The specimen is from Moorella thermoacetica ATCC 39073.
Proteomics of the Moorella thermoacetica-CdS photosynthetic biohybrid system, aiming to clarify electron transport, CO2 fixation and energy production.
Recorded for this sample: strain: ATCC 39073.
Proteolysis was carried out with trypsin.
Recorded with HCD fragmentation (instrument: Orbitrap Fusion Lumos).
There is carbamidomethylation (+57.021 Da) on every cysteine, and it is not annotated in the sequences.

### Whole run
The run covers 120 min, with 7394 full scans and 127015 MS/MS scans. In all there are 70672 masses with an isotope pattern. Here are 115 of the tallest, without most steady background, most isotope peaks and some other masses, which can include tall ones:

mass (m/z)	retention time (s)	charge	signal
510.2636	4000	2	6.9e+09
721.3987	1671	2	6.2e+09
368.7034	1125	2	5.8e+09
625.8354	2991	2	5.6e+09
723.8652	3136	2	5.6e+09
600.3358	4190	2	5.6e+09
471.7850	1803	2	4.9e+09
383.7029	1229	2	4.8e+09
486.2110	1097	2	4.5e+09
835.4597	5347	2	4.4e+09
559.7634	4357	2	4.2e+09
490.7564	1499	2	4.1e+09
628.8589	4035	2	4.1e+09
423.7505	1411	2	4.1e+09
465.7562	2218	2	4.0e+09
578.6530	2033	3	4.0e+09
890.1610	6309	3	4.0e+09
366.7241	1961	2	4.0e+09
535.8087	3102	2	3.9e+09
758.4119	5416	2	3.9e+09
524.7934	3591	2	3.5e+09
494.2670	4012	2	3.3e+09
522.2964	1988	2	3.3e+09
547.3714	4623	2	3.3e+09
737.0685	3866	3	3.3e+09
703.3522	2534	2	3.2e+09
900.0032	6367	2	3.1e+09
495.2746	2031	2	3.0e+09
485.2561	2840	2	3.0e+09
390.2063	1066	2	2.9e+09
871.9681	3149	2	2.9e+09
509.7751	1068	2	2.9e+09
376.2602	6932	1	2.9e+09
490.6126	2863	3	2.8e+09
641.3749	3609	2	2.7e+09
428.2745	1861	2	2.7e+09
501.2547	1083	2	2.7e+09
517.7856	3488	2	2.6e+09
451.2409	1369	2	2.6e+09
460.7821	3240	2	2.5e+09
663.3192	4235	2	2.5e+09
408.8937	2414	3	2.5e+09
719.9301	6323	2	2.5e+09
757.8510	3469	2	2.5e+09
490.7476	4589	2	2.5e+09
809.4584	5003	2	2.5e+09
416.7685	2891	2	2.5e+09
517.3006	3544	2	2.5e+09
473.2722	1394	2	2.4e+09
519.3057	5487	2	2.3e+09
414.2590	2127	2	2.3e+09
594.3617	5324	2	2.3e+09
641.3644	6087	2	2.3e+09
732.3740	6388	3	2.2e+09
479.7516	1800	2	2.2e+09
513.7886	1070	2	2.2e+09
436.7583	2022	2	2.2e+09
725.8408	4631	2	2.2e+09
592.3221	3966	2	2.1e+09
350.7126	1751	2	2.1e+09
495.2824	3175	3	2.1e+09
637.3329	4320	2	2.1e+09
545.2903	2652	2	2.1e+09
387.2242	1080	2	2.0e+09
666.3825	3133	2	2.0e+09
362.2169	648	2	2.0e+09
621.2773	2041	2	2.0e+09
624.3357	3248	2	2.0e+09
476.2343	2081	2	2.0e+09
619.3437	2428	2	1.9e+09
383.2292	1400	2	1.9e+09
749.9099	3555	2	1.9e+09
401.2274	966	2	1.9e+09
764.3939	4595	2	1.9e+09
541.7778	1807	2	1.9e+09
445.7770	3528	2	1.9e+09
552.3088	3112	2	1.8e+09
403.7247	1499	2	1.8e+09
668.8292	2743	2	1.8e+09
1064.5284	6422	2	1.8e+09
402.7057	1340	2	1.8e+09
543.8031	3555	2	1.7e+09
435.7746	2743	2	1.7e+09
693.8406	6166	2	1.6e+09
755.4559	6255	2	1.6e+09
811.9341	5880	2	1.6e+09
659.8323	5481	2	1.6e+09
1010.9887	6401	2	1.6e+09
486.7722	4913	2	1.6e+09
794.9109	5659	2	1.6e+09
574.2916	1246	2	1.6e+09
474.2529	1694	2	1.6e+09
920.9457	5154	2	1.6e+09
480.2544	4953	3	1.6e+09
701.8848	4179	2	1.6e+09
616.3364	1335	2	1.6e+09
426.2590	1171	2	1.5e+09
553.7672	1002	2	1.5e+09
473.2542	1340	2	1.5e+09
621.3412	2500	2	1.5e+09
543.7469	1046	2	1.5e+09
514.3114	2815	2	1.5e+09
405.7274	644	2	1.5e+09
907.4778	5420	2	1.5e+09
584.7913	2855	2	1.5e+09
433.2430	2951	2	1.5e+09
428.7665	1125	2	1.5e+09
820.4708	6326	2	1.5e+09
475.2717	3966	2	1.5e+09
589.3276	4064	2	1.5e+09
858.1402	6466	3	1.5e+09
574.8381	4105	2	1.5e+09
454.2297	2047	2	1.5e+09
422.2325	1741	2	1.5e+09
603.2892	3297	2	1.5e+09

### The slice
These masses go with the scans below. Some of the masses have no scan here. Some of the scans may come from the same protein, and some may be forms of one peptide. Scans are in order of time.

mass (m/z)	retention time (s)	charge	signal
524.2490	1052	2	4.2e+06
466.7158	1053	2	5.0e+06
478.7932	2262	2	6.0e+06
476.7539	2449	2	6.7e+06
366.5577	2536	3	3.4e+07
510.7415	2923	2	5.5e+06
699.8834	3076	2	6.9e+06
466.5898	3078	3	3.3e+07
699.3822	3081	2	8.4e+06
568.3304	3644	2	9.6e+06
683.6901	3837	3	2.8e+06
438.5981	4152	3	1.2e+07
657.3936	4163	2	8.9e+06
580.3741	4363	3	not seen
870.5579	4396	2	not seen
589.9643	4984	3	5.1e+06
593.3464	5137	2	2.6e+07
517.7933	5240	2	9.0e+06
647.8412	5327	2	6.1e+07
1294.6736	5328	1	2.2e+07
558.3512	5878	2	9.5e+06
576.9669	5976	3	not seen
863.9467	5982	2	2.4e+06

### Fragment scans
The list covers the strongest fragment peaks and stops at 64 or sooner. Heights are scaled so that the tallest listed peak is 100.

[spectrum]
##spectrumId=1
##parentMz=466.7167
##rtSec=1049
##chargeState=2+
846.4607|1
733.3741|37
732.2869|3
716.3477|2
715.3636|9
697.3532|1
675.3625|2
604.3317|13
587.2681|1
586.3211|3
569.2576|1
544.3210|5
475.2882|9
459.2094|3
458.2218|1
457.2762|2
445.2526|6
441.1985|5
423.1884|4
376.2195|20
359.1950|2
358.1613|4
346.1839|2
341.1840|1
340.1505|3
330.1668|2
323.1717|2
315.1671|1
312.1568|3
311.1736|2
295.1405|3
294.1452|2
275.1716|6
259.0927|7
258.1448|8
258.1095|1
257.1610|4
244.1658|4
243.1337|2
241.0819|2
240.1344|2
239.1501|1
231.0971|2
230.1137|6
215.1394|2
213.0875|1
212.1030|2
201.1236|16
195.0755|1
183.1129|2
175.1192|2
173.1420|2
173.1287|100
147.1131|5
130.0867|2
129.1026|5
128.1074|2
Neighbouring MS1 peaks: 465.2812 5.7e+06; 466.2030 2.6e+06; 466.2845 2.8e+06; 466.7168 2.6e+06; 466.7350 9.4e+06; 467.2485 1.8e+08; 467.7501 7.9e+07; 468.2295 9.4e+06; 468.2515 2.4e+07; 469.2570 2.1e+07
Call: SIEDDEPK
Reliability: 0.25
Annotated peaks: 147.1131 is y1, 244.1658 is y2, 201.1236 is b2, 330.1668 is b3, 129.1026 is y1-H2O, 130.0867 is y1-NH3, 183.1129 is b2-H2O, 312.1568 is b3-H2O, 173.1287 is a2, 340.1505 is int IED-H2O, 358.1613 is int IED

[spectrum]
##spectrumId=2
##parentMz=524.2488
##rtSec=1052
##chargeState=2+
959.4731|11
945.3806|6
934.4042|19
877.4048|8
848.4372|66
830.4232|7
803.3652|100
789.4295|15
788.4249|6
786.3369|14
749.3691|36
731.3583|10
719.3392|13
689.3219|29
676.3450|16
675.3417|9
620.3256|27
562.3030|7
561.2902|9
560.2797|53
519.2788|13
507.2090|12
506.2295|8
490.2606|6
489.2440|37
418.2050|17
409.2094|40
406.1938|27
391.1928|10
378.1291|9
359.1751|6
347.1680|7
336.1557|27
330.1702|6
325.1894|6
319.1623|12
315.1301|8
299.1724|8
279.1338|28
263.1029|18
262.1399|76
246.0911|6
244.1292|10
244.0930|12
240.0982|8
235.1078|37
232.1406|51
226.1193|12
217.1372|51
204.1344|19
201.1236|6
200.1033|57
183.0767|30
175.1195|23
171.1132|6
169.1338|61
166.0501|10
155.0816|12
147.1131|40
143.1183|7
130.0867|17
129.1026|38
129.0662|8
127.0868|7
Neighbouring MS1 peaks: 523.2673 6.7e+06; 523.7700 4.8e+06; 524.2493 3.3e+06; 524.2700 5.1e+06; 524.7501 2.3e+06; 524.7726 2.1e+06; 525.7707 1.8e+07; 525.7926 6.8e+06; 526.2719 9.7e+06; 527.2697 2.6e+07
Call: LMNEAAADGR
Reliability: 0.99
Annotated peaks: 175.1195 is y1, 232.1406 is y2, 347.1680 is y3, 418.2050 is y4, 489.2440 is y5, 560.2797 is y6, 689.3219 is y7, 803.3652 is y8, 934.4042 is y9, 359.1751 is b3, 336.1557 is y7-H2O++, 786.3369 is y8-NH3, 217.1372 is a2, 244.0930 is int ADG, 315.1301 is int NEA
Likely also present: EQINAVSER/2 at m/z 523.27, with 391.1928 is y3, 490.2606 is y4, 675.3417 is y6, 788.4249 is y7

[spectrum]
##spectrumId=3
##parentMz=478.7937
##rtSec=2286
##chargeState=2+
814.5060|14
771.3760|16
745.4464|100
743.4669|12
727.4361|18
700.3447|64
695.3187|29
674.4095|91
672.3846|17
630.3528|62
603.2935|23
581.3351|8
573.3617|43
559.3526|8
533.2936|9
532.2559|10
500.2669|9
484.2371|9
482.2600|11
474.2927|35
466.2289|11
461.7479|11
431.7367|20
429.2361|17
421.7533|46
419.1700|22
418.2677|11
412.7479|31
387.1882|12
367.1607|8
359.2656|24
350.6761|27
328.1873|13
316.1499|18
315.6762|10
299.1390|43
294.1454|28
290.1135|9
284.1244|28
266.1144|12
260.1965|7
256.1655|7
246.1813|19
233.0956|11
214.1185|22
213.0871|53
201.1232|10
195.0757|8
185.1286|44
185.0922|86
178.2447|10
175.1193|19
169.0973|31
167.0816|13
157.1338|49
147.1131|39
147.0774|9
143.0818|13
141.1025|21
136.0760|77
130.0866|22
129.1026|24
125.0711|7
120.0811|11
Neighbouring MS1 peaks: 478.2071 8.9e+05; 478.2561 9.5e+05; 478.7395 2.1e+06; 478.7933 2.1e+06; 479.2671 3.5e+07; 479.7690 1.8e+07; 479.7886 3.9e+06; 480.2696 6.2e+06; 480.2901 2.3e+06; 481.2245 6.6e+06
Call: AAALAAEVIK
Reliability: 0.90
Annotated peaks: 147.1131 is y1, 260.1965 is y2, 359.2656 is y3, 743.4669 is y7, 814.5060 is y8, 143.0818 is b2, 214.1185 is b3, 129.1026 is y1-H2O, 130.0866 is y1-NH3, 125.0711 is b2-H2O
Likely also present: DPATVDLVK/2 at m/z 479.27, with 213.0871 is b2, 246.1813 is y2, 284.1244 is b3, 474.2927 is y4, 484.2371 is b5, 573.3617 is y5, 674.4095 is y6, 745.4464 is y7

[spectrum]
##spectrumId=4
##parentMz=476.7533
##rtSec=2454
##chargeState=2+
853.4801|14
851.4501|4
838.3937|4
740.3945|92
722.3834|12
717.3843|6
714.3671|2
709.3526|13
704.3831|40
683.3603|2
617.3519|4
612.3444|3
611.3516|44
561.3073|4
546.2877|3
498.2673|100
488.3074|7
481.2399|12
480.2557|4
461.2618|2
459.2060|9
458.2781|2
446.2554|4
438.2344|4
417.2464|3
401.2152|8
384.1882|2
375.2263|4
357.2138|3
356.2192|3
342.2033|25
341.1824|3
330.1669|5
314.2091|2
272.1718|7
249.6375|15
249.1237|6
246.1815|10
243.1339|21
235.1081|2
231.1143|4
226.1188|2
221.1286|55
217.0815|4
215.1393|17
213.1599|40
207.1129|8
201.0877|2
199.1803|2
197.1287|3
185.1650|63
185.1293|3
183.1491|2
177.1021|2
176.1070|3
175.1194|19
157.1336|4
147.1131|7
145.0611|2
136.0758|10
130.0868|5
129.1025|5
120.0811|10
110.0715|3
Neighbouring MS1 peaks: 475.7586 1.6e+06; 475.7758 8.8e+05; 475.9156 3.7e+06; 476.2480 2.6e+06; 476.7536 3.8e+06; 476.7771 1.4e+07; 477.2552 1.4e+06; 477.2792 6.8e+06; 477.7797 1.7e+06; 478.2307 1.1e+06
Call: TFSELEVK
Reliability: 0.99
Annotated peaks: 147.1131 is y1, 246.1815 is y2, 375.2263 is y3, 488.3074 is y4, 617.3519 is y5, 704.3831 is y6, 851.4501 is y7, 249.1237 is b2, 129.1025 is y1-H2O, 130.0868 is y1-NH3, 357.2138 is y3-H2O, 231.1143 is b2-H2O, 221.1286 is a2, 330.1669 is int SEL, 459.2060 is int SELE, 120.0811 is imm(F)
Likely also present: VLELPPER/2 at m/z 476.78, with 175.1194 is y1, 213.1599 is b2, 342.2033 is b3, 401.2152 is y3, 498.2673 is y4, 611.3516 is y5, 740.3945 is y6, 853.4801 is y7

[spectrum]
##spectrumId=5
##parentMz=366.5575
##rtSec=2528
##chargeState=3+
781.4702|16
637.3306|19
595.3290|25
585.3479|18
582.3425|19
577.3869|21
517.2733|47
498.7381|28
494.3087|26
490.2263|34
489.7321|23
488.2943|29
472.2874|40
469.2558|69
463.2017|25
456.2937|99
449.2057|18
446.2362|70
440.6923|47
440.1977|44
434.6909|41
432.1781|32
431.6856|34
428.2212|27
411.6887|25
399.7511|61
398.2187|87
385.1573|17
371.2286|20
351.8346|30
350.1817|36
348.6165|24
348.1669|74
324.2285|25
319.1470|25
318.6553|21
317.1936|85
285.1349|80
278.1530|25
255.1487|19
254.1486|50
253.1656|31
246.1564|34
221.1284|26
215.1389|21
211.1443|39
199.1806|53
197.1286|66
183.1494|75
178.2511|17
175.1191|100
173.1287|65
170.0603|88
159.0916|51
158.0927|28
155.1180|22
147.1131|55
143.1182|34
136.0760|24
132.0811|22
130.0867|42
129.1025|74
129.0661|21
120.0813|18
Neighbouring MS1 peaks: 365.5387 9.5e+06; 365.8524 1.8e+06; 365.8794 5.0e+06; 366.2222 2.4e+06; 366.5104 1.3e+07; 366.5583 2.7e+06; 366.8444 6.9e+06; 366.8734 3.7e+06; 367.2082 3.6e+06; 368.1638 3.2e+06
Call: EILRPPLMK selected as M+1
Reliability: 0.90
Alternative assignments: WLGIRPTVR (confidence 0.05)
Annotated peaks under the best match: 147.1131 is y1, 278.1530 is y2, 488.2943 is y4, 585.3479 is y5, 371.2286 is y6++, 129.1025 is y1-H2O, 130.0867 is y1-NH3, 494.3087 is b4-H2O, 215.1389 is a2

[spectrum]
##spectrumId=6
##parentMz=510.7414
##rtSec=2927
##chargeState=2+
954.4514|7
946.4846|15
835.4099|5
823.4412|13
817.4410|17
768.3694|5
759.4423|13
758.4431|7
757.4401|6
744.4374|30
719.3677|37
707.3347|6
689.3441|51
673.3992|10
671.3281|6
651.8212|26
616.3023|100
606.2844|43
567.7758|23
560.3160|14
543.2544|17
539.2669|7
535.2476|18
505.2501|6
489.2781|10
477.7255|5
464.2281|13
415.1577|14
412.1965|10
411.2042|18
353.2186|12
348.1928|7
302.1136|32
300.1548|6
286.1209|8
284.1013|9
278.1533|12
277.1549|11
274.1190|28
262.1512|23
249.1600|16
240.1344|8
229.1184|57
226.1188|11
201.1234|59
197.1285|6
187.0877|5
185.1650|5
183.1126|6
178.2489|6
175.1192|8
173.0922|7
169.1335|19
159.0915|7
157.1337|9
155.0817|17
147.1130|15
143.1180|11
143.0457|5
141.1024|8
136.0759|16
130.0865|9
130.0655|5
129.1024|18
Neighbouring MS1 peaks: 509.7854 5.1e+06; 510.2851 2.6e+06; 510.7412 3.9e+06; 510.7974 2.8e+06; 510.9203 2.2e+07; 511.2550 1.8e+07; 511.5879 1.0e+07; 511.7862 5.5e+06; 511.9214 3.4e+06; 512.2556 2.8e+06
Call: DWLAASDSR
Reliability: 0.85
Annotated peaks: 175.1192 is y1, 262.1512 is y2, 535.2476 is y5, 606.2844 is y6, 719.3677 is y7, 302.1136 is b2, 284.1013 is b2-H2O, 539.2669 is b5-H2O, 274.1190 is a2, 159.0915 is imm(W)
Likely also present: YLALAGVASR/2 at m/z 510.80, with 277.1549 is b2, 348.1928 is b3, 489.2781 is y5, 560.3160 is y6, 673.3992 is y7, 744.4374 is y8, 759.4423 is b8

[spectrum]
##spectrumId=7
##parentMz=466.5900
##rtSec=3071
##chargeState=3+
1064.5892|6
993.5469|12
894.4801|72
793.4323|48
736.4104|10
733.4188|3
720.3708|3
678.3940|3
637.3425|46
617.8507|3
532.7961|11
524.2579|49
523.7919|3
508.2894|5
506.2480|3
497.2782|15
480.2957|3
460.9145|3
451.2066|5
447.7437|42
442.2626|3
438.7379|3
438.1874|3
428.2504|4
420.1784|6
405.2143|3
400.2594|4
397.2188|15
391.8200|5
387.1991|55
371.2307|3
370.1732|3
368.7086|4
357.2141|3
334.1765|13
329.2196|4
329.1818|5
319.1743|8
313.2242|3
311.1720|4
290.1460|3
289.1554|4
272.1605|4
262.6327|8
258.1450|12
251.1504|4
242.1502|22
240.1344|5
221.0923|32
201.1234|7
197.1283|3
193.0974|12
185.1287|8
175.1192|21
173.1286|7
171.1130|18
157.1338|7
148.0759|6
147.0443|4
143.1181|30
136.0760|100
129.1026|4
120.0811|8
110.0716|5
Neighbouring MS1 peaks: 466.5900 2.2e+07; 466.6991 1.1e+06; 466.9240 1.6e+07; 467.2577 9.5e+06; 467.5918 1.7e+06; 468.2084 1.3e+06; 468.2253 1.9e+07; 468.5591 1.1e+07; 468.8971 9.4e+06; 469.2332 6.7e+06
Call: YGLAVTGVIHPDR
Reliability: 0.99
Annotated peaks: 175.1192 is y1, 290.1460 is y2, 387.1991 is y3, 524.2579 is y4, 262.6327 is y4++, 637.3425 is y5, 319.1743 is y5++, 736.4104 is y6, 368.7086 is y6++, 793.4323 is y7, 397.2188 is y7++, 894.4801 is y8, 447.7437 is y8++, 993.5469 is y9, 497.2782 is y9++, 1064.5892 is y10, 532.7961 is y10++, 617.8507 is y12++, 221.0923 is b2, 334.1765 is b3, 405.2143 is b4, 370.1732 is y3-NH3, 506.2480 is y4-H2O, 438.7379 is y8-H2O++, 523.7919 is y10-H2O++, 193.0974 is a2, 460.9145 is p-NH3+++, 143.1181 is int GL-CO, 157.1338 is int LA-CO, 171.1130 is int GL, 173.1286 is int VT-CO, 185.1287 is int LA, 201.1234 is int VT, 240.1344 is int VTG-H2O, 242.1502 is int GLA, 251.1504 is int IH, 258.1450 is int VTG, 272.1605 is int AVT, 329.1818 is int AVTG, 357.2141 is int VTGV, 371.2307 is int TGVI, 110.0716 is imm(H), 136.0760 is imm(Y)

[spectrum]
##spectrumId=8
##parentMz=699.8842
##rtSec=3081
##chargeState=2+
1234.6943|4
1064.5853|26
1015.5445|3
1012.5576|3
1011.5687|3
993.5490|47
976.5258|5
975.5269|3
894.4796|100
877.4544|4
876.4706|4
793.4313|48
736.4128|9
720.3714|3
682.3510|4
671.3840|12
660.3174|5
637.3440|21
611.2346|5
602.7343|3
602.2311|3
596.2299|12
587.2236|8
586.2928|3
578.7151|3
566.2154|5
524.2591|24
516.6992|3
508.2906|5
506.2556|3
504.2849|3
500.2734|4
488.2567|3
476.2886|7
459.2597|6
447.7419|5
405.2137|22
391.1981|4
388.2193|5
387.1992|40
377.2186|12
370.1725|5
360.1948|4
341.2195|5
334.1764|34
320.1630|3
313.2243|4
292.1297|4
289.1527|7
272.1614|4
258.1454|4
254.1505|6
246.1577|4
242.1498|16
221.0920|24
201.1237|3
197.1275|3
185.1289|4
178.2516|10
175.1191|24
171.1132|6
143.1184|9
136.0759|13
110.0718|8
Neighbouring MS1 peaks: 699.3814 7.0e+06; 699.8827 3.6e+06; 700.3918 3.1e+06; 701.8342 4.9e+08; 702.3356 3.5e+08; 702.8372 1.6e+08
Call: YGLAVTGVIHPDR selected as M+1
Reliability: 0.99
Annotated peaks: 175.1191 is y1, 387.1992 is y3, 524.2591 is y4, 637.3440 is y5, 736.4128 is y6, 793.4313 is y7, 894.4796 is y8, 447.7419 is y8++, 993.5490 is y9, 1064.5853 is y10, 1234.6943 is y12, 221.0920 is b2, 334.1764 is b3, 405.2137 is b4, 504.2849 is b5, 1011.5687 is b10, 370.1725 is y3-NH3, 360.1948 is y6-NH3++, 388.2193 is y7-H2O++, 876.4706 is y8-H2O, 877.4544 is y8-NH3, 976.5258 is y9-NH3, 377.2186 is a4, 476.2886 is a5, 143.1184 is int GL-CO, 171.1132 is int GL, 185.1289 is int LA, 201.1237 is int VT, 242.1498 is int GLA, 254.1505 is int AVT-H2O, 258.1454 is int VTG, 272.1614 is int AVT, 341.2195 is int GLAV, 110.0718 is imm(H), 136.0759 is imm(Y)

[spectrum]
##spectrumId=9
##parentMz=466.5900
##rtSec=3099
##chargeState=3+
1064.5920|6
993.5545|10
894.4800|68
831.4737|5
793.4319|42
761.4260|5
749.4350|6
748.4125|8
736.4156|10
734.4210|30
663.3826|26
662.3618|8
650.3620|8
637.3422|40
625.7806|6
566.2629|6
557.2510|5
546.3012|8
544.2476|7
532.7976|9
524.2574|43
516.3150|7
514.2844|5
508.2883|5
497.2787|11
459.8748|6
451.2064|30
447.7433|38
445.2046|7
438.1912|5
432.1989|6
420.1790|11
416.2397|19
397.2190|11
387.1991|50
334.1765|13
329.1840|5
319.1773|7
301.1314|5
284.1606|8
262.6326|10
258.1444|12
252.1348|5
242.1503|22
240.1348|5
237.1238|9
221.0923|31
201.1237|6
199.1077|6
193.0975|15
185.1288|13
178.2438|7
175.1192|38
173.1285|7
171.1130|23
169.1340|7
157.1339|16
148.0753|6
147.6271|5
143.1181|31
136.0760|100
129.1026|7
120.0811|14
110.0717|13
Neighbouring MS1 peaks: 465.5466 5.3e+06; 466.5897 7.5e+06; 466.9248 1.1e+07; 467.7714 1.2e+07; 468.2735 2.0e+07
The same precursor as scan 7 and at about the same time. Recurring here: scan 7's y7, y7++, y8, y8++, y9, y9++, y10 and y10++.
Call: YGLAVTGVIHPDR
Reliability: 0.99
Annotated peaks: 175.1192 is y1, 387.1991 is y3, 524.2574 is y4, 262.6326 is y4++, 637.3422 is y5, 319.1773 is y5++, 736.4156 is y6, 793.4319 is y7, 397.2190 is y7++, 894.4800 is y8, 447.7433 is y8++, 993.5545 is y9, 497.2787 is y9++, 1064.5920 is y10, 532.7976 is y10++, 221.0923 is b2, 334.1765 is b3, 761.4260 is b8, 193.0975 is a2, 143.1181 is int GL-CO, 157.1339 is int LA-CO, 171.1130 is int GL, 173.1285 is int VT-CO, 185.1288 is int LA, 201.1237 is int VT, 240.1348 is int VTG-H2O, 242.1503 is int GLA, 258.1444 is int VTG, 329.1840 is int AVTG, 110.0717 is imm(H), 136.0760 is imm(Y)
Likely also present: TPAFELVR/2 at m/z 466.76, with 199.1077 is b2, 516.3150 is y4, 663.3826 is y5, 734.4210 is y6, 831.4737 is y7

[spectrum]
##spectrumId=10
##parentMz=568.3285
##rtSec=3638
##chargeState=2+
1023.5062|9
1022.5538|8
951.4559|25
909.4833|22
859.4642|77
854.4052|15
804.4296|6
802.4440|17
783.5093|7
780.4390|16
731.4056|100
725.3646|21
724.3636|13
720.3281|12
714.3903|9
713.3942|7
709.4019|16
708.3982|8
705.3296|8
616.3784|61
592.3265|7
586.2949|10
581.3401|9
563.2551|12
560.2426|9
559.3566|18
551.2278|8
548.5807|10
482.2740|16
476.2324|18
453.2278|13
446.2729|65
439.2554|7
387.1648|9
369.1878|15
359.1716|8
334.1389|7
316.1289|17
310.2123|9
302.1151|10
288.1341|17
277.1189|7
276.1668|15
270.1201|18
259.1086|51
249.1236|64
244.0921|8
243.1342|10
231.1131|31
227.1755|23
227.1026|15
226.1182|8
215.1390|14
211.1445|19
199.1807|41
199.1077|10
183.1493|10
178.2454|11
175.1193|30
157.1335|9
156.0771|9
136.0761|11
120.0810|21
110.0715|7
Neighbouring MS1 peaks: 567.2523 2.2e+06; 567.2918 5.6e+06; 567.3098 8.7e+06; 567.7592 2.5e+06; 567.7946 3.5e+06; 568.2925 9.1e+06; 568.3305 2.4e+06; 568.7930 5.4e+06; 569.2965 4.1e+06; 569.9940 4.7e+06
Call: ILEAGAVLVGGH
Reliability: 0.99
Annotated peaks: 156.0771 is y1, 270.1201 is y3, 369.1878 is y4, 482.2740 is y5, 581.3401 is y6, 709.4019 is y8, 780.4390 is y9, 909.4833 is y10, 1022.5538 is y11, 227.1755 is b2, 199.1807 is a2, 110.0715 is imm(H)

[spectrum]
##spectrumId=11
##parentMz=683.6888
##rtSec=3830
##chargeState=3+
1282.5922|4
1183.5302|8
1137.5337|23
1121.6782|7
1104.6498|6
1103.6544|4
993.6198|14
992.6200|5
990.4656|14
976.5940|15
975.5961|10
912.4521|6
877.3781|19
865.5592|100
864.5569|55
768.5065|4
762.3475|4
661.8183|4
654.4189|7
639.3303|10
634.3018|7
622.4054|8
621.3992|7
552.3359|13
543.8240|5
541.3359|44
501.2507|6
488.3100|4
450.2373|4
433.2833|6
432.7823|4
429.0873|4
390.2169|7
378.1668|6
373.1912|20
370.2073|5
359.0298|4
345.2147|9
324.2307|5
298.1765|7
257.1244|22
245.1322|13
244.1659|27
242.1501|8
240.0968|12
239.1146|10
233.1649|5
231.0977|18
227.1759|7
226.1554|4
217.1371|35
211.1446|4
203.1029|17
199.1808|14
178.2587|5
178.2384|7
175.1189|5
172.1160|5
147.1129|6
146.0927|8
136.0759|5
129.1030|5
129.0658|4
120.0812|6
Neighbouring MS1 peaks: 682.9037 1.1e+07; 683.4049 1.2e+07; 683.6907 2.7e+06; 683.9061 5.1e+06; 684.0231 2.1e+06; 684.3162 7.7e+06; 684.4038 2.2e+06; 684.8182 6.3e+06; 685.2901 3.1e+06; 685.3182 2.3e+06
Against scan 10, the neutral mass is about 913.40 Da heavier. Recurring here: scan 10's b2. Moved by the same mass: scan 10's y3 to 1183.5302 (y11 here), y4 to 1282.5922 (y12 here).
Call: ILEAGAVLVGGHSIEDDEPK
Reliability: 0.90
Annotated peaks: 147.1129 is y1, 244.1659 is y2, 1183.5302 is y11, 1282.5922 is y12, 227.1759 is b2, 129.1030 is y1-H2O, 226.1554 is y2-H2O, 199.1808 is a2
Likely also present: TEFLDDELEEK/2 at m/z 684.32, with 231.0977 is b2, 378.1668 is b3, 762.3475 is y6, 877.3781 is y7, 990.4656 is y8, 1137.5337 is y9

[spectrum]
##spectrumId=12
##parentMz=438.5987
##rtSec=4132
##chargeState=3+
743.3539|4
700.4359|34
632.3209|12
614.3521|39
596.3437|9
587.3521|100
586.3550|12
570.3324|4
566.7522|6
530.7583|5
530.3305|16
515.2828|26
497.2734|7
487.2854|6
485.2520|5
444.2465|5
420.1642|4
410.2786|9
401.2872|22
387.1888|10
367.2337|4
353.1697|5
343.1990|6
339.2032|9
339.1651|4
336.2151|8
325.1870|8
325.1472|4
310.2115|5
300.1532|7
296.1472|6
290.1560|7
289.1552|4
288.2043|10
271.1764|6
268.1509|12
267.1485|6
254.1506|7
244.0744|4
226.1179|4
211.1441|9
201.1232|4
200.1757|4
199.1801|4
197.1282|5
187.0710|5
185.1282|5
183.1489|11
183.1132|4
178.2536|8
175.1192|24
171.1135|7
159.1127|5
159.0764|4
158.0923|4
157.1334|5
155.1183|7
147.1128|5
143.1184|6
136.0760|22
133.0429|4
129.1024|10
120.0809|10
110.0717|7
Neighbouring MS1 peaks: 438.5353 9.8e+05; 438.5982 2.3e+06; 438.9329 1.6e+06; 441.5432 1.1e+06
Call: KVDTAVLGEILR
Reliability: 0.99
Annotated peaks: 175.1192 is y1, 288.2043 is y2, 401.2872 is y3, 530.3305 is y4, 587.3521 is y5, 700.4359 is y6, 343.1990 is b3, 444.2465 is b4, 515.2828 is b5, 614.3521 is b6, 570.3324 is b11++, 158.0923 is y1-NH3, 271.1764 is y2-NH3, 211.1441 is b2-NH3, 325.1870 is b3-H2O, 497.2734 is b5-H2O, 596.3437 is b6-H2O, 200.1757 is a2, 487.2854 is a5, 586.3550 is a6, 143.1184 is int AV-CO, 159.0764 is int GE-CO, 171.1135 is int AV, 187.0710 is int GE, 300.1532 is int LGE, 387.1888 is int VDTA

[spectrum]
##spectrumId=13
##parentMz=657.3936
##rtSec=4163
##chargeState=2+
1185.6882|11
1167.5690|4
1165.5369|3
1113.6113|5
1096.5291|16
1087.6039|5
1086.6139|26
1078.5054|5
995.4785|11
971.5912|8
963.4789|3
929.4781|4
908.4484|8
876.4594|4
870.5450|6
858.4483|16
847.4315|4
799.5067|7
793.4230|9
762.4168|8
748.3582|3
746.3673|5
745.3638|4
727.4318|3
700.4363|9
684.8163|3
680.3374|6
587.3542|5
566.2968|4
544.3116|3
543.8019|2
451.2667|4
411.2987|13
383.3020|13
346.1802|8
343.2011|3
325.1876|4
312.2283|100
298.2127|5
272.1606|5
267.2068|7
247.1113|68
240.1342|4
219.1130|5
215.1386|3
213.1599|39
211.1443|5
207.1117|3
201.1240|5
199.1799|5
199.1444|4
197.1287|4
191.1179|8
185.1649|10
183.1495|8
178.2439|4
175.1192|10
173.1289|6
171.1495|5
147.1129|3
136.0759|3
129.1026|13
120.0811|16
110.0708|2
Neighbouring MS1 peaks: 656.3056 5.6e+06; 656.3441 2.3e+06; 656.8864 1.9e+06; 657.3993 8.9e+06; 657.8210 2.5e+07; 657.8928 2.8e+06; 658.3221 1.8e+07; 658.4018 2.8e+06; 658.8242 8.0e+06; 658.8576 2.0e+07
Same neutral mass as scan 12, at another charge. Recurring here: scan 12's b3, y1, y5 and y6.
Call: KVDTAVLGEILR
Reliability: 0.99
Annotated peaks: 175.1192 is y1, 587.3542 is y5, 700.4363 is y6, 799.5067 is y7, 870.5450 is y8, 971.5912 is y9, 1086.6139 is y10, 1185.6882 is y11, 343.2011 is b3, 727.4318 is b7, 211.1443 is b2-NH3, 325.1876 is b3-H2O
Likely also present: FATSDLNDLYR/2 at m/z 657.82, with 219.1130 is b2, 451.2667 is y3, 566.2968 is y4, 680.3374 is y5, 793.4230 is y6, 908.4484 is y7, 995.4785 is y8, 1096.5291 is y9, 1167.5690 is y10

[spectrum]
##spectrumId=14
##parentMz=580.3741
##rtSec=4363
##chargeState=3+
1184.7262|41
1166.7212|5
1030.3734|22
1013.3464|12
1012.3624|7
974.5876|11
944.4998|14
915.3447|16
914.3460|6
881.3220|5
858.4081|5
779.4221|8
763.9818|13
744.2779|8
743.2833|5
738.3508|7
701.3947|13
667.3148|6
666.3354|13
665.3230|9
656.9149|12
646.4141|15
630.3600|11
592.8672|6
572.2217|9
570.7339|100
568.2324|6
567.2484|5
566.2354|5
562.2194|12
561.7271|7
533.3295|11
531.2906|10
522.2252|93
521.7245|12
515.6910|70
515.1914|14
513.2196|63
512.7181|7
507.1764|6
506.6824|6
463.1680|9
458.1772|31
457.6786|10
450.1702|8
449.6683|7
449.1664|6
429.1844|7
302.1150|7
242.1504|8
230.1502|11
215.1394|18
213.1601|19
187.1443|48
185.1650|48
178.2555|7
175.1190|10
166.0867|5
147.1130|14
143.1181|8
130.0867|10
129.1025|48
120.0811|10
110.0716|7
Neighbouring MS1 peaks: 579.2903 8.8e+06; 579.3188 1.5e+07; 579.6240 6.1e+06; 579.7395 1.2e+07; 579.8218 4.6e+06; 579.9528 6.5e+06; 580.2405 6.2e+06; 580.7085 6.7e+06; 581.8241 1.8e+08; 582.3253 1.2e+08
Call: LVLTKPLGTGIITTAIK
Reliability: 0.90
Annotated peaks: 147.1130 is y1, 533.3295 is y5, 646.4141 is y6, 974.5876 is y10, 1184.7262 is y12, 592.8672 is y12++, 656.9149 is y13++, 763.9818 is y15++, 213.1601 is b2, 129.1025 is y1-H2O, 130.0867 is y1-NH3, 1166.7212 is y12-H2O, 185.1650 is a2

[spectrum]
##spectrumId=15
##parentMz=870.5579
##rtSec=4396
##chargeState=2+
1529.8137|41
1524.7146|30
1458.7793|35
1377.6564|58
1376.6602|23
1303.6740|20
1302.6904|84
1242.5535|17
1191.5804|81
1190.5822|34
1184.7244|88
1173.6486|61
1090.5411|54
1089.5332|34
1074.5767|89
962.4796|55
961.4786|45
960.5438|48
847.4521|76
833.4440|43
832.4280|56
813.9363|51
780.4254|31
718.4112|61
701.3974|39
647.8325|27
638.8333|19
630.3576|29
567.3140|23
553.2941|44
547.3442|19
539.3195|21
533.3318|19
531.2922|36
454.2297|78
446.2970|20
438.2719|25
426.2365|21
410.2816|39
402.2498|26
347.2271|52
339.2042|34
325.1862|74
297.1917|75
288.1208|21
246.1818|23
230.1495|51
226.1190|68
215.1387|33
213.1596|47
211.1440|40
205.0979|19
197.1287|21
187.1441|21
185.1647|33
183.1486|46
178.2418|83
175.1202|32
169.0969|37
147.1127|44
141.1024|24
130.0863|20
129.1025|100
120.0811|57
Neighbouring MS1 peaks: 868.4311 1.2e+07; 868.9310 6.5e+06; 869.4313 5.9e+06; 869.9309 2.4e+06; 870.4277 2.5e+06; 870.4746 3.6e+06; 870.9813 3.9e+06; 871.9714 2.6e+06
Call: LVLTKPLGTGIITTAIK selected as M+1
Reliability: 0.80
Annotated peaks: 147.1127 is y1, 533.3318 is y5, 1184.7244 is y12, 213.1596 is b2, 129.1025 is y1-H2O, 130.0863 is y1-NH3, 185.1647 is a2

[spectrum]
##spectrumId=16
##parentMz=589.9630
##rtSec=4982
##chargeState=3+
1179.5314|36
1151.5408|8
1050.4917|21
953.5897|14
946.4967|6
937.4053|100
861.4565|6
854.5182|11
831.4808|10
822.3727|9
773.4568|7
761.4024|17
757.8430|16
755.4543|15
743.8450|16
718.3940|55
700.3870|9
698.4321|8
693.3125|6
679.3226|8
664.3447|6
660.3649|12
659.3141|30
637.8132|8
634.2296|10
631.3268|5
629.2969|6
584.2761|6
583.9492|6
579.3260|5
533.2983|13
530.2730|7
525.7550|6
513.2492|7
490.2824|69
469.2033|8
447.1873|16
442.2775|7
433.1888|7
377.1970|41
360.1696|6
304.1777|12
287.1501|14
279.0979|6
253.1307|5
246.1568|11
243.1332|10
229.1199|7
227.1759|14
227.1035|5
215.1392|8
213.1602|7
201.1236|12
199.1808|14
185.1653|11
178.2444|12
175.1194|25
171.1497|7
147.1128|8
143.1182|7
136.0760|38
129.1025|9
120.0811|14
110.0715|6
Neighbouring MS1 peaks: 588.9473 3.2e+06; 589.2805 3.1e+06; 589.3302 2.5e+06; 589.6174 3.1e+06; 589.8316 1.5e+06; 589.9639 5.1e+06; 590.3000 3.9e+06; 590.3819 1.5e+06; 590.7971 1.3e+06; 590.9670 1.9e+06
Call: FRPEEYDLEVIMAR
Reliability: 0.99
Annotated peaks: 175.1194 is y1, 246.1568 is y2, 377.1970 is y3, 490.2824 is y4, 718.3940 is y6, 831.4808 is y7, 946.4967 is y8, 304.1777 is b2, 530.2730 is b4, 659.3141 is b5, 822.3727 is b6, 937.4053 is b7, 469.2033 is b7++, 1050.4917 is b8, 525.7550 is b8++, 1179.5314 is b9, 360.1696 is y3-NH3, 700.3870 is y6-H2O, 287.1501 is b2-NH3, 513.2492 is b4-NH3, 1151.5408 is a9, 185.1653 is int VI-CO, 201.1236 is int DL-CO, 213.1602 is int VI, 215.1392 is int LE-CO, 227.1035 is int PE, 229.1199 is int DL, 243.1332 is int LE, 279.0979 is int YD, 120.0811 is imm(F), 136.0760 is imm(Y)
Likely also present: IIVVGPPLMIK/2 at m/z 590.38, with 147.1128 is y1, 227.1759 is b2, 698.4321 is y6, 755.4543 is y7, 854.5182 is y8, 953.5897 is y9

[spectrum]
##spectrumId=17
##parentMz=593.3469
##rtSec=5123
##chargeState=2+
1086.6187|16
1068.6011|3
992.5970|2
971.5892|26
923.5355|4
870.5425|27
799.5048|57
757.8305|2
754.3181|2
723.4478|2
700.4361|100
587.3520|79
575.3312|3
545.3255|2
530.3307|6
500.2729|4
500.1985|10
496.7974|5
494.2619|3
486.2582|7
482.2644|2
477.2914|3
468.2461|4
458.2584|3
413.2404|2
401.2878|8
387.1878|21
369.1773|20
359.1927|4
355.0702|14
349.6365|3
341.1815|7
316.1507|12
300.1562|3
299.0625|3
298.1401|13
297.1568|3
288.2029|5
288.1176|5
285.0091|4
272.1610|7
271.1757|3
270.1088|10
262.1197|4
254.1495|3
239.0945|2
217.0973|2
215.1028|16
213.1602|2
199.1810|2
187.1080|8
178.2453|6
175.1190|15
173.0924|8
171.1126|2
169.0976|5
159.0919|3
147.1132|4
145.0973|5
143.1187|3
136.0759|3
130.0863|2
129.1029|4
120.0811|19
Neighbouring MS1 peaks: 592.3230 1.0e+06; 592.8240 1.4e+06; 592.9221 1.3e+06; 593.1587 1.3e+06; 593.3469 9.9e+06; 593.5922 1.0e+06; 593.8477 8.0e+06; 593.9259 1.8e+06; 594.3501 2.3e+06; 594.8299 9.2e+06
Compared with scan 13, this peptide measures about 128.09 Da lighter. The peaks in common include scan 13's y1, y5, y6, y7, y8, y9 and y10. Shifted by that mass: that scan's b3 to 215.1028 (b2 here).
Call: VDTAVLGEILR
Reliability: 0.99
Annotated peaks: 175.1190 is y1, 288.2029 is y2, 401.2878 is y3, 530.3307 is y4, 587.3520 is y5, 700.4361 is y6, 799.5048 is y7, 870.5425 is y8, 971.5892 is y9, 1086.6187 is y10, 215.1028 is b2, 316.1507 is b3, 387.1878 is b4, 486.2582 is b5, 271.1757 is y2-NH3, 477.2914 is y9-H2O++, 1068.6011 is y10-H2O, 298.1401 is b3-H2O, 369.1773 is b4-H2O, 468.2461 is b5-H2O, 187.1080 is a2, 359.1927 is a4, 458.2584 is a5, 143.1187 is int AV-CO, 145.0973 is int TA-CO, 171.1126 is int AV, 173.0924 is int TA, 213.1602 is int VL, 254.1495 is int TAV-H2O, 270.1088 is int DTA-H2O, 272.1610 is int TAV, 288.1176 is int DTA, 300.1562 is int LGE, 413.2404 is int LGEI

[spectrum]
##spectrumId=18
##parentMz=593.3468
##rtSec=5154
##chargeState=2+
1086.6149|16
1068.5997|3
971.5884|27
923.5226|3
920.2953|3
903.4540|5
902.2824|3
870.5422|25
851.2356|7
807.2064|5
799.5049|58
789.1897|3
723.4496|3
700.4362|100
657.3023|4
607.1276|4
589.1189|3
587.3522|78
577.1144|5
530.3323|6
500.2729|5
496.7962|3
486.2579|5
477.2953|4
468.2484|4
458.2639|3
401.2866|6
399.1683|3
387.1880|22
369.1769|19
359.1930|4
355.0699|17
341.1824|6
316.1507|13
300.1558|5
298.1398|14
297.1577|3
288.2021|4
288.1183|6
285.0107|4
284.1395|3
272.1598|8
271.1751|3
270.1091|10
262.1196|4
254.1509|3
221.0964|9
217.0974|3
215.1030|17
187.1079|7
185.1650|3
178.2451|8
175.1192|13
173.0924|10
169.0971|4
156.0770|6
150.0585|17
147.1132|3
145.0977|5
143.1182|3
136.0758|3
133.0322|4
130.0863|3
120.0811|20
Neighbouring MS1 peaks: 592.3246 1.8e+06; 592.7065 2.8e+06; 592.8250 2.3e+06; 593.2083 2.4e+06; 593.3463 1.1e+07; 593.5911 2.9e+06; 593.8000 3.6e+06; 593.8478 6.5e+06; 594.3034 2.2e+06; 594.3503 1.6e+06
The same precursor as scan 17. Shared peaks include scan 17's y3, y4, y5, y6, y7, y8, y9 and y10.
Call: VDTAVLGEILR
Reliability: 0.99
Annotated peaks: 175.1192 is y1, 288.2021 is y2, 401.2866 is y3, 530.3323 is y4, 587.3522 is y5, 700.4362 is y6, 799.5049 is y7, 870.5422 is y8, 971.5884 is y9, 1086.6149 is y10, 215.1030 is b2, 316.1507 is b3, 387.1880 is b4, 486.2579 is b5, 271.1751 is y2-NH3, 477.2953 is y9-H2O++, 1068.5997 is y10-H2O, 298.1398 is b3-H2O, 369.1769 is b4-H2O, 468.2484 is b5-H2O, 187.1079 is a2, 359.1930 is a4, 458.2639 is a5, 145.0977 is int TA-CO, 173.0924 is int TA, 254.1509 is int TAV-H2O, 270.1091 is int DTA-H2O, 272.1598 is int TAV, 288.1183 is int DTA, 300.1558 is int LGE

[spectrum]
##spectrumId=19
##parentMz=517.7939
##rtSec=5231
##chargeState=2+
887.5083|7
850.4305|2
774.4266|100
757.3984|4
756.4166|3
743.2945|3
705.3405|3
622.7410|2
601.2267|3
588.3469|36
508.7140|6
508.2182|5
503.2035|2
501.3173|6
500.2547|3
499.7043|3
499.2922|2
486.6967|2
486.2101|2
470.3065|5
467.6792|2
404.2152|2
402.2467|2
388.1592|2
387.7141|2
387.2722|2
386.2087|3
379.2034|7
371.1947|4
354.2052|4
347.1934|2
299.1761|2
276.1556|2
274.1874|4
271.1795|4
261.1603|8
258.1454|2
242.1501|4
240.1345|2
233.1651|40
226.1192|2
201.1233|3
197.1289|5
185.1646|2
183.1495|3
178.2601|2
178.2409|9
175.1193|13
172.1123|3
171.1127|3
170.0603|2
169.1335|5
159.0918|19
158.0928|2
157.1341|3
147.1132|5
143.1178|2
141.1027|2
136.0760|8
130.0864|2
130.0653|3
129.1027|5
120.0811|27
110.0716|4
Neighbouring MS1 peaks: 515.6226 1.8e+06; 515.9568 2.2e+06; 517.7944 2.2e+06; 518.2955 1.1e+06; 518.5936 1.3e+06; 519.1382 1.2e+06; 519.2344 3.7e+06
Call: FLWSNIVR
Reliability: 0.99
Annotated peaks: 175.1193 is y1, 274.1874 is y2, 387.2722 is y3, 501.3173 is y4, 588.3469 is y5, 774.4266 is y6, 387.7141 is y6++, 887.5083 is y7, 261.1603 is b2, 158.0928 is y1-NH3, 756.4166 is y6-H2O, 757.3984 is y6-NH3, 379.2034 is y6-NH3++, 233.1651 is a2, 388.1592 is int WSN, 120.0811 is imm(F), 159.0918 is imm(W)

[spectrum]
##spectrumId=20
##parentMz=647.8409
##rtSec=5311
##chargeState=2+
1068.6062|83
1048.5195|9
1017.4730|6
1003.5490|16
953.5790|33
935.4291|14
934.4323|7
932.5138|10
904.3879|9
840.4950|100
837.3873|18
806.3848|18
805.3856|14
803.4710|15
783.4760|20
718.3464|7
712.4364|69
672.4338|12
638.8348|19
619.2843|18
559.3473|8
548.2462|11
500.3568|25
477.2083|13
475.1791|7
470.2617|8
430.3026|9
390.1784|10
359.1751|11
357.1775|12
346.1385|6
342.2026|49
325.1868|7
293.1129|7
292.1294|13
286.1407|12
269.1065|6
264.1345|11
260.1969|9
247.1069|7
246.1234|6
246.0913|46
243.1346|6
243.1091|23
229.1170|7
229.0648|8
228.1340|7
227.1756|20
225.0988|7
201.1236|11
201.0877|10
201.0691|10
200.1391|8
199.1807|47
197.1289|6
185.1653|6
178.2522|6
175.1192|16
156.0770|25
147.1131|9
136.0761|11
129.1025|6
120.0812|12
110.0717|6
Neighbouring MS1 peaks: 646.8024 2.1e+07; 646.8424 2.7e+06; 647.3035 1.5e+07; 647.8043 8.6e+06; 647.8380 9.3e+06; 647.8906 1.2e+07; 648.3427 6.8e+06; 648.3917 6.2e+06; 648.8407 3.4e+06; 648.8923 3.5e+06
Call: QYAEMIEGILK
Reliability: 0.99
Annotated peaks: 147.1131 is y1, 260.1969 is y2, 430.3026 is y4, 559.3473 is y5, 672.4338 is y6, 803.4710 is y7, 932.5138 is y8, 1003.5490 is y9, 292.1294 is b2, 129.1025 is y1-H2O, 346.1385 is b3-NH3, 475.1791 is b4-NH3, 904.3879 is b8-H2O, 1017.4730 is b9-H2O, 264.1345 is a2, 638.8348 is p-H2O++, 136.0761 is imm(Y)
Likely also present: LLDLGAPDIIVR/2 at m/z 647.89, with 175.1192 is y1, 227.1756 is b2, 342.2026 is b3, 500.3568 is y4, 712.4364 is y6, 783.4760 is y7, 840.4950 is y8, 953.5790 is y9, 1068.6062 is y10

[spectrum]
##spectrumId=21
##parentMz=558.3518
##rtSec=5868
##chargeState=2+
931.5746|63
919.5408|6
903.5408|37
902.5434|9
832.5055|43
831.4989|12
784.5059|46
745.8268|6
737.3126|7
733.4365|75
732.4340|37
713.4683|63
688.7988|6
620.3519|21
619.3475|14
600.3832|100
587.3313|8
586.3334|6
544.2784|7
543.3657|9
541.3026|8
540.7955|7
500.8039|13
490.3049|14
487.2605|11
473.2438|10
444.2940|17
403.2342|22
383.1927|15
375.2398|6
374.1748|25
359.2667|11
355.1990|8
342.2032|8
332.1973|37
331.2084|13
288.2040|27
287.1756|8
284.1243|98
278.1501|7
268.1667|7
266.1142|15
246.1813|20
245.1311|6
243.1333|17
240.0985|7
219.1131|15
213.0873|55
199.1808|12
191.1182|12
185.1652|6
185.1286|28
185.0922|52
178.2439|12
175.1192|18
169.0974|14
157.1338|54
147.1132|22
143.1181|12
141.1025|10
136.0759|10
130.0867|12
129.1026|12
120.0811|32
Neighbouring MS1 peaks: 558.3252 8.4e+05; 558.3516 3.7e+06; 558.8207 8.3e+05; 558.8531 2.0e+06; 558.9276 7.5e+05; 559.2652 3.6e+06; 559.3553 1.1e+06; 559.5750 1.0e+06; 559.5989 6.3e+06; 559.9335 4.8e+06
Call: AIFALGVLGVR
Reliability: 0.99
Annotated peaks: 175.1192 is y1, 331.2084 is y3, 444.2940 is y4, 543.3657 is y5, 600.3832 is y6, 713.4683 is y7, 784.5059 is y8, 931.5746 is y9, 185.1286 is b2, 332.1973 is b3, 403.2342 is b4, 157.1338 is a2, 375.2398 is a4, 120.0811 is imm(F)

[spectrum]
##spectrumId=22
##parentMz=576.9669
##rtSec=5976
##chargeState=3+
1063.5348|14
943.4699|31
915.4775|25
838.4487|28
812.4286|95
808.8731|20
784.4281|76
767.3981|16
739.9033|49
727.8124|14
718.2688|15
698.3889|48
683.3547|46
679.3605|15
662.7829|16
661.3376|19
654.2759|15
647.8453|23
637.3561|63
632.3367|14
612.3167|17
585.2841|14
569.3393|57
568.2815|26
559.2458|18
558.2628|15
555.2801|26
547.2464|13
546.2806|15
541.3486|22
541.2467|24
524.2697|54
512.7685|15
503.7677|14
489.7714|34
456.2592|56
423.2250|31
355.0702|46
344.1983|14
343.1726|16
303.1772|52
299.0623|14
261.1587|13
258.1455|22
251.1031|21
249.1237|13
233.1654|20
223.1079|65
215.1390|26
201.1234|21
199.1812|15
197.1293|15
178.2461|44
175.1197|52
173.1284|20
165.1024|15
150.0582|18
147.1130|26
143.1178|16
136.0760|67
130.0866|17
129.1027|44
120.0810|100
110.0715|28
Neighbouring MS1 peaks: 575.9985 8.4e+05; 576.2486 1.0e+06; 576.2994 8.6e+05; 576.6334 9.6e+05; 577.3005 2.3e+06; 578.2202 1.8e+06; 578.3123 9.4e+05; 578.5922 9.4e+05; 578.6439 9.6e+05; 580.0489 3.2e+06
Call: RGELLENMFITFEK selected as M+2
Reliability: 0.99
Annotated peaks: 147.1130 is y1, 423.2250 is y3, 524.2697 is y4, 637.3561 is y5, 784.4281 is y6, 915.4775 is y7, 343.1726 is b3, 456.2592 is b4, 569.3393 is b5, 698.3889 is b6, 812.4286 is b7, 943.4699 is b8, 129.1027 is y1-H2O, 130.0866 is y1-NH3, 258.1455 is y2-H2O, 767.3981 is y6-NH3, 541.3486 is a5, 120.0810 is imm(F)

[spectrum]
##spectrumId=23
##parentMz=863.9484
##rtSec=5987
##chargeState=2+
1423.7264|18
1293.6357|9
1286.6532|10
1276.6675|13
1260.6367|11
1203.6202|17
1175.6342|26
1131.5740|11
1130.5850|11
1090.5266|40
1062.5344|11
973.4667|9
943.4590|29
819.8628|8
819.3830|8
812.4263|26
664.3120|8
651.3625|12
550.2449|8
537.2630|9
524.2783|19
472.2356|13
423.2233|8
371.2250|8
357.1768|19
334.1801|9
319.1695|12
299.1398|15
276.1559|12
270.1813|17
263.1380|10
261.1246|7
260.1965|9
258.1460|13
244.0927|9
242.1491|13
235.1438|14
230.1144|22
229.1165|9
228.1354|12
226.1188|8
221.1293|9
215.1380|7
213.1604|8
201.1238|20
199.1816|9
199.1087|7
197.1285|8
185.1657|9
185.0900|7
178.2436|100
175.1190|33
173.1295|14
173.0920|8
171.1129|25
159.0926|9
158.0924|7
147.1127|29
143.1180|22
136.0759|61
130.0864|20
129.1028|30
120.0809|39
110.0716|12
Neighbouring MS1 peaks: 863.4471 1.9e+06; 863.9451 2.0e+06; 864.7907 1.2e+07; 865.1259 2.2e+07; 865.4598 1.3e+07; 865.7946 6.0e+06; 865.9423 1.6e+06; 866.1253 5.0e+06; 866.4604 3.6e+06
Call: RGELLENMFITFEK
Reliability: 0.99
Annotated peaks: 147.1127 is y1, 276.1559 is y2, 423.2233 is y3, 524.2783 is y4, 812.4263 is b7, 943.4590 is b8, 472.2356 is b8++, 1090.5266 is b9, 1203.6202 is b10, 129.1028 is y1-H2O, 130.0864 is y1-NH3, 258.1460 is y2-H2O, 537.2630 is b9-NH3++, 1286.6532 is b11-H2O, 1062.5344 is a9, 357.1768 is int LEN, 120.0809 is imm(F)

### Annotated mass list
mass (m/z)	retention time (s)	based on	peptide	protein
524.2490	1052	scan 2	LMNEAAADGR	Methanol:corrinoid methyltransferase (Q2RJ66)
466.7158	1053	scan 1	SIEDDEPK (only a guess)	selD, if the peptide is right
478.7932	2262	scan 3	AAALAAEVIK	Methanol:corrinoid methyltransferase (Q2RJ66)
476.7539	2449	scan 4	TFSELEVK	Methanol:corrinoid methyltransferase (Q2RJ66)
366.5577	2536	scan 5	EILRPPLMK selected as M+1	Methanol:corrinoid methyltransferase (Q2RJ66)
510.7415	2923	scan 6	DWLAASDSR	Methanol:corrinoid methyltransferase (Q2RJ66)
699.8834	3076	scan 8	YGLAVTGVIHPDR selected as M+1	selD
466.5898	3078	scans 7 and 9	YGLAVTGVIHPDR	selD
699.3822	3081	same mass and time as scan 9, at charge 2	YGLAVTGVIHPDR	selD
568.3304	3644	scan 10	ILEAGAVLVGGH	selD
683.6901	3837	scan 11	ILEAGAVLVGGHSIEDDEPK	selD
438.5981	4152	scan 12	KVDTAVLGEILR	selD
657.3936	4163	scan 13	KVDTAVLGEILR	selD
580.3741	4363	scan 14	LVLTKPLGTGIITTAIK	selD
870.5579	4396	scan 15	LVLTKPLGTGIITTAIK selected as M+1 (uncertain)	selD, if the peptide is right
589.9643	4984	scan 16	FRPEEYDLEVIMAR	Methanol:corrinoid methyltransferase (Q2RJ66)
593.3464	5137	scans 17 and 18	VDTAVLGEILR	selD
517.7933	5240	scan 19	FLWSNIVR	Methanol:corrinoid methyltransferase (Q2RJ66)
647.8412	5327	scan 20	QYAEMIEGILK	Methanol:corrinoid methyltransferase (Q2RJ66)
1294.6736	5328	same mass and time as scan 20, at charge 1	QYAEMIEGILK	Methanol:corrinoid methyltransferase (Q2RJ66)
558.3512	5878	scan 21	AIFALGVLGVR	Methanol:corrinoid methyltransferase (Q2RJ66)
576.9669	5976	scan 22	RGELLENMFITFEK selected as M+2	Methanol:corrinoid methyltransferase (Q2RJ66)
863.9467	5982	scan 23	RGELLENMFITFEK	Methanol:corrinoid methyltransferase (Q2RJ66)

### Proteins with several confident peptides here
- Scans 2, 3, 4, 5, 6, 16, 19, 20, 21, 22 and 23: 10 peptides of Methanol:corrinoid methyltransferase (Moth_1209, Q2RJ66). These scans cover residues 8-15, 66-76, 136-158, 190-200, 204-211, 342-351, 359-367, 400-409 and 457-470 of its 476 residues.
- Scans 7, 8, 9, 10, 11, 12, 13, 14, 17 and 18: 6 peptides of Selenide, water dikinase (selD, Q2RI12). These scans cover residues 91-102, 108-140 and 153-169 of its 328 residues. Scans 1 and 15 may belong here too.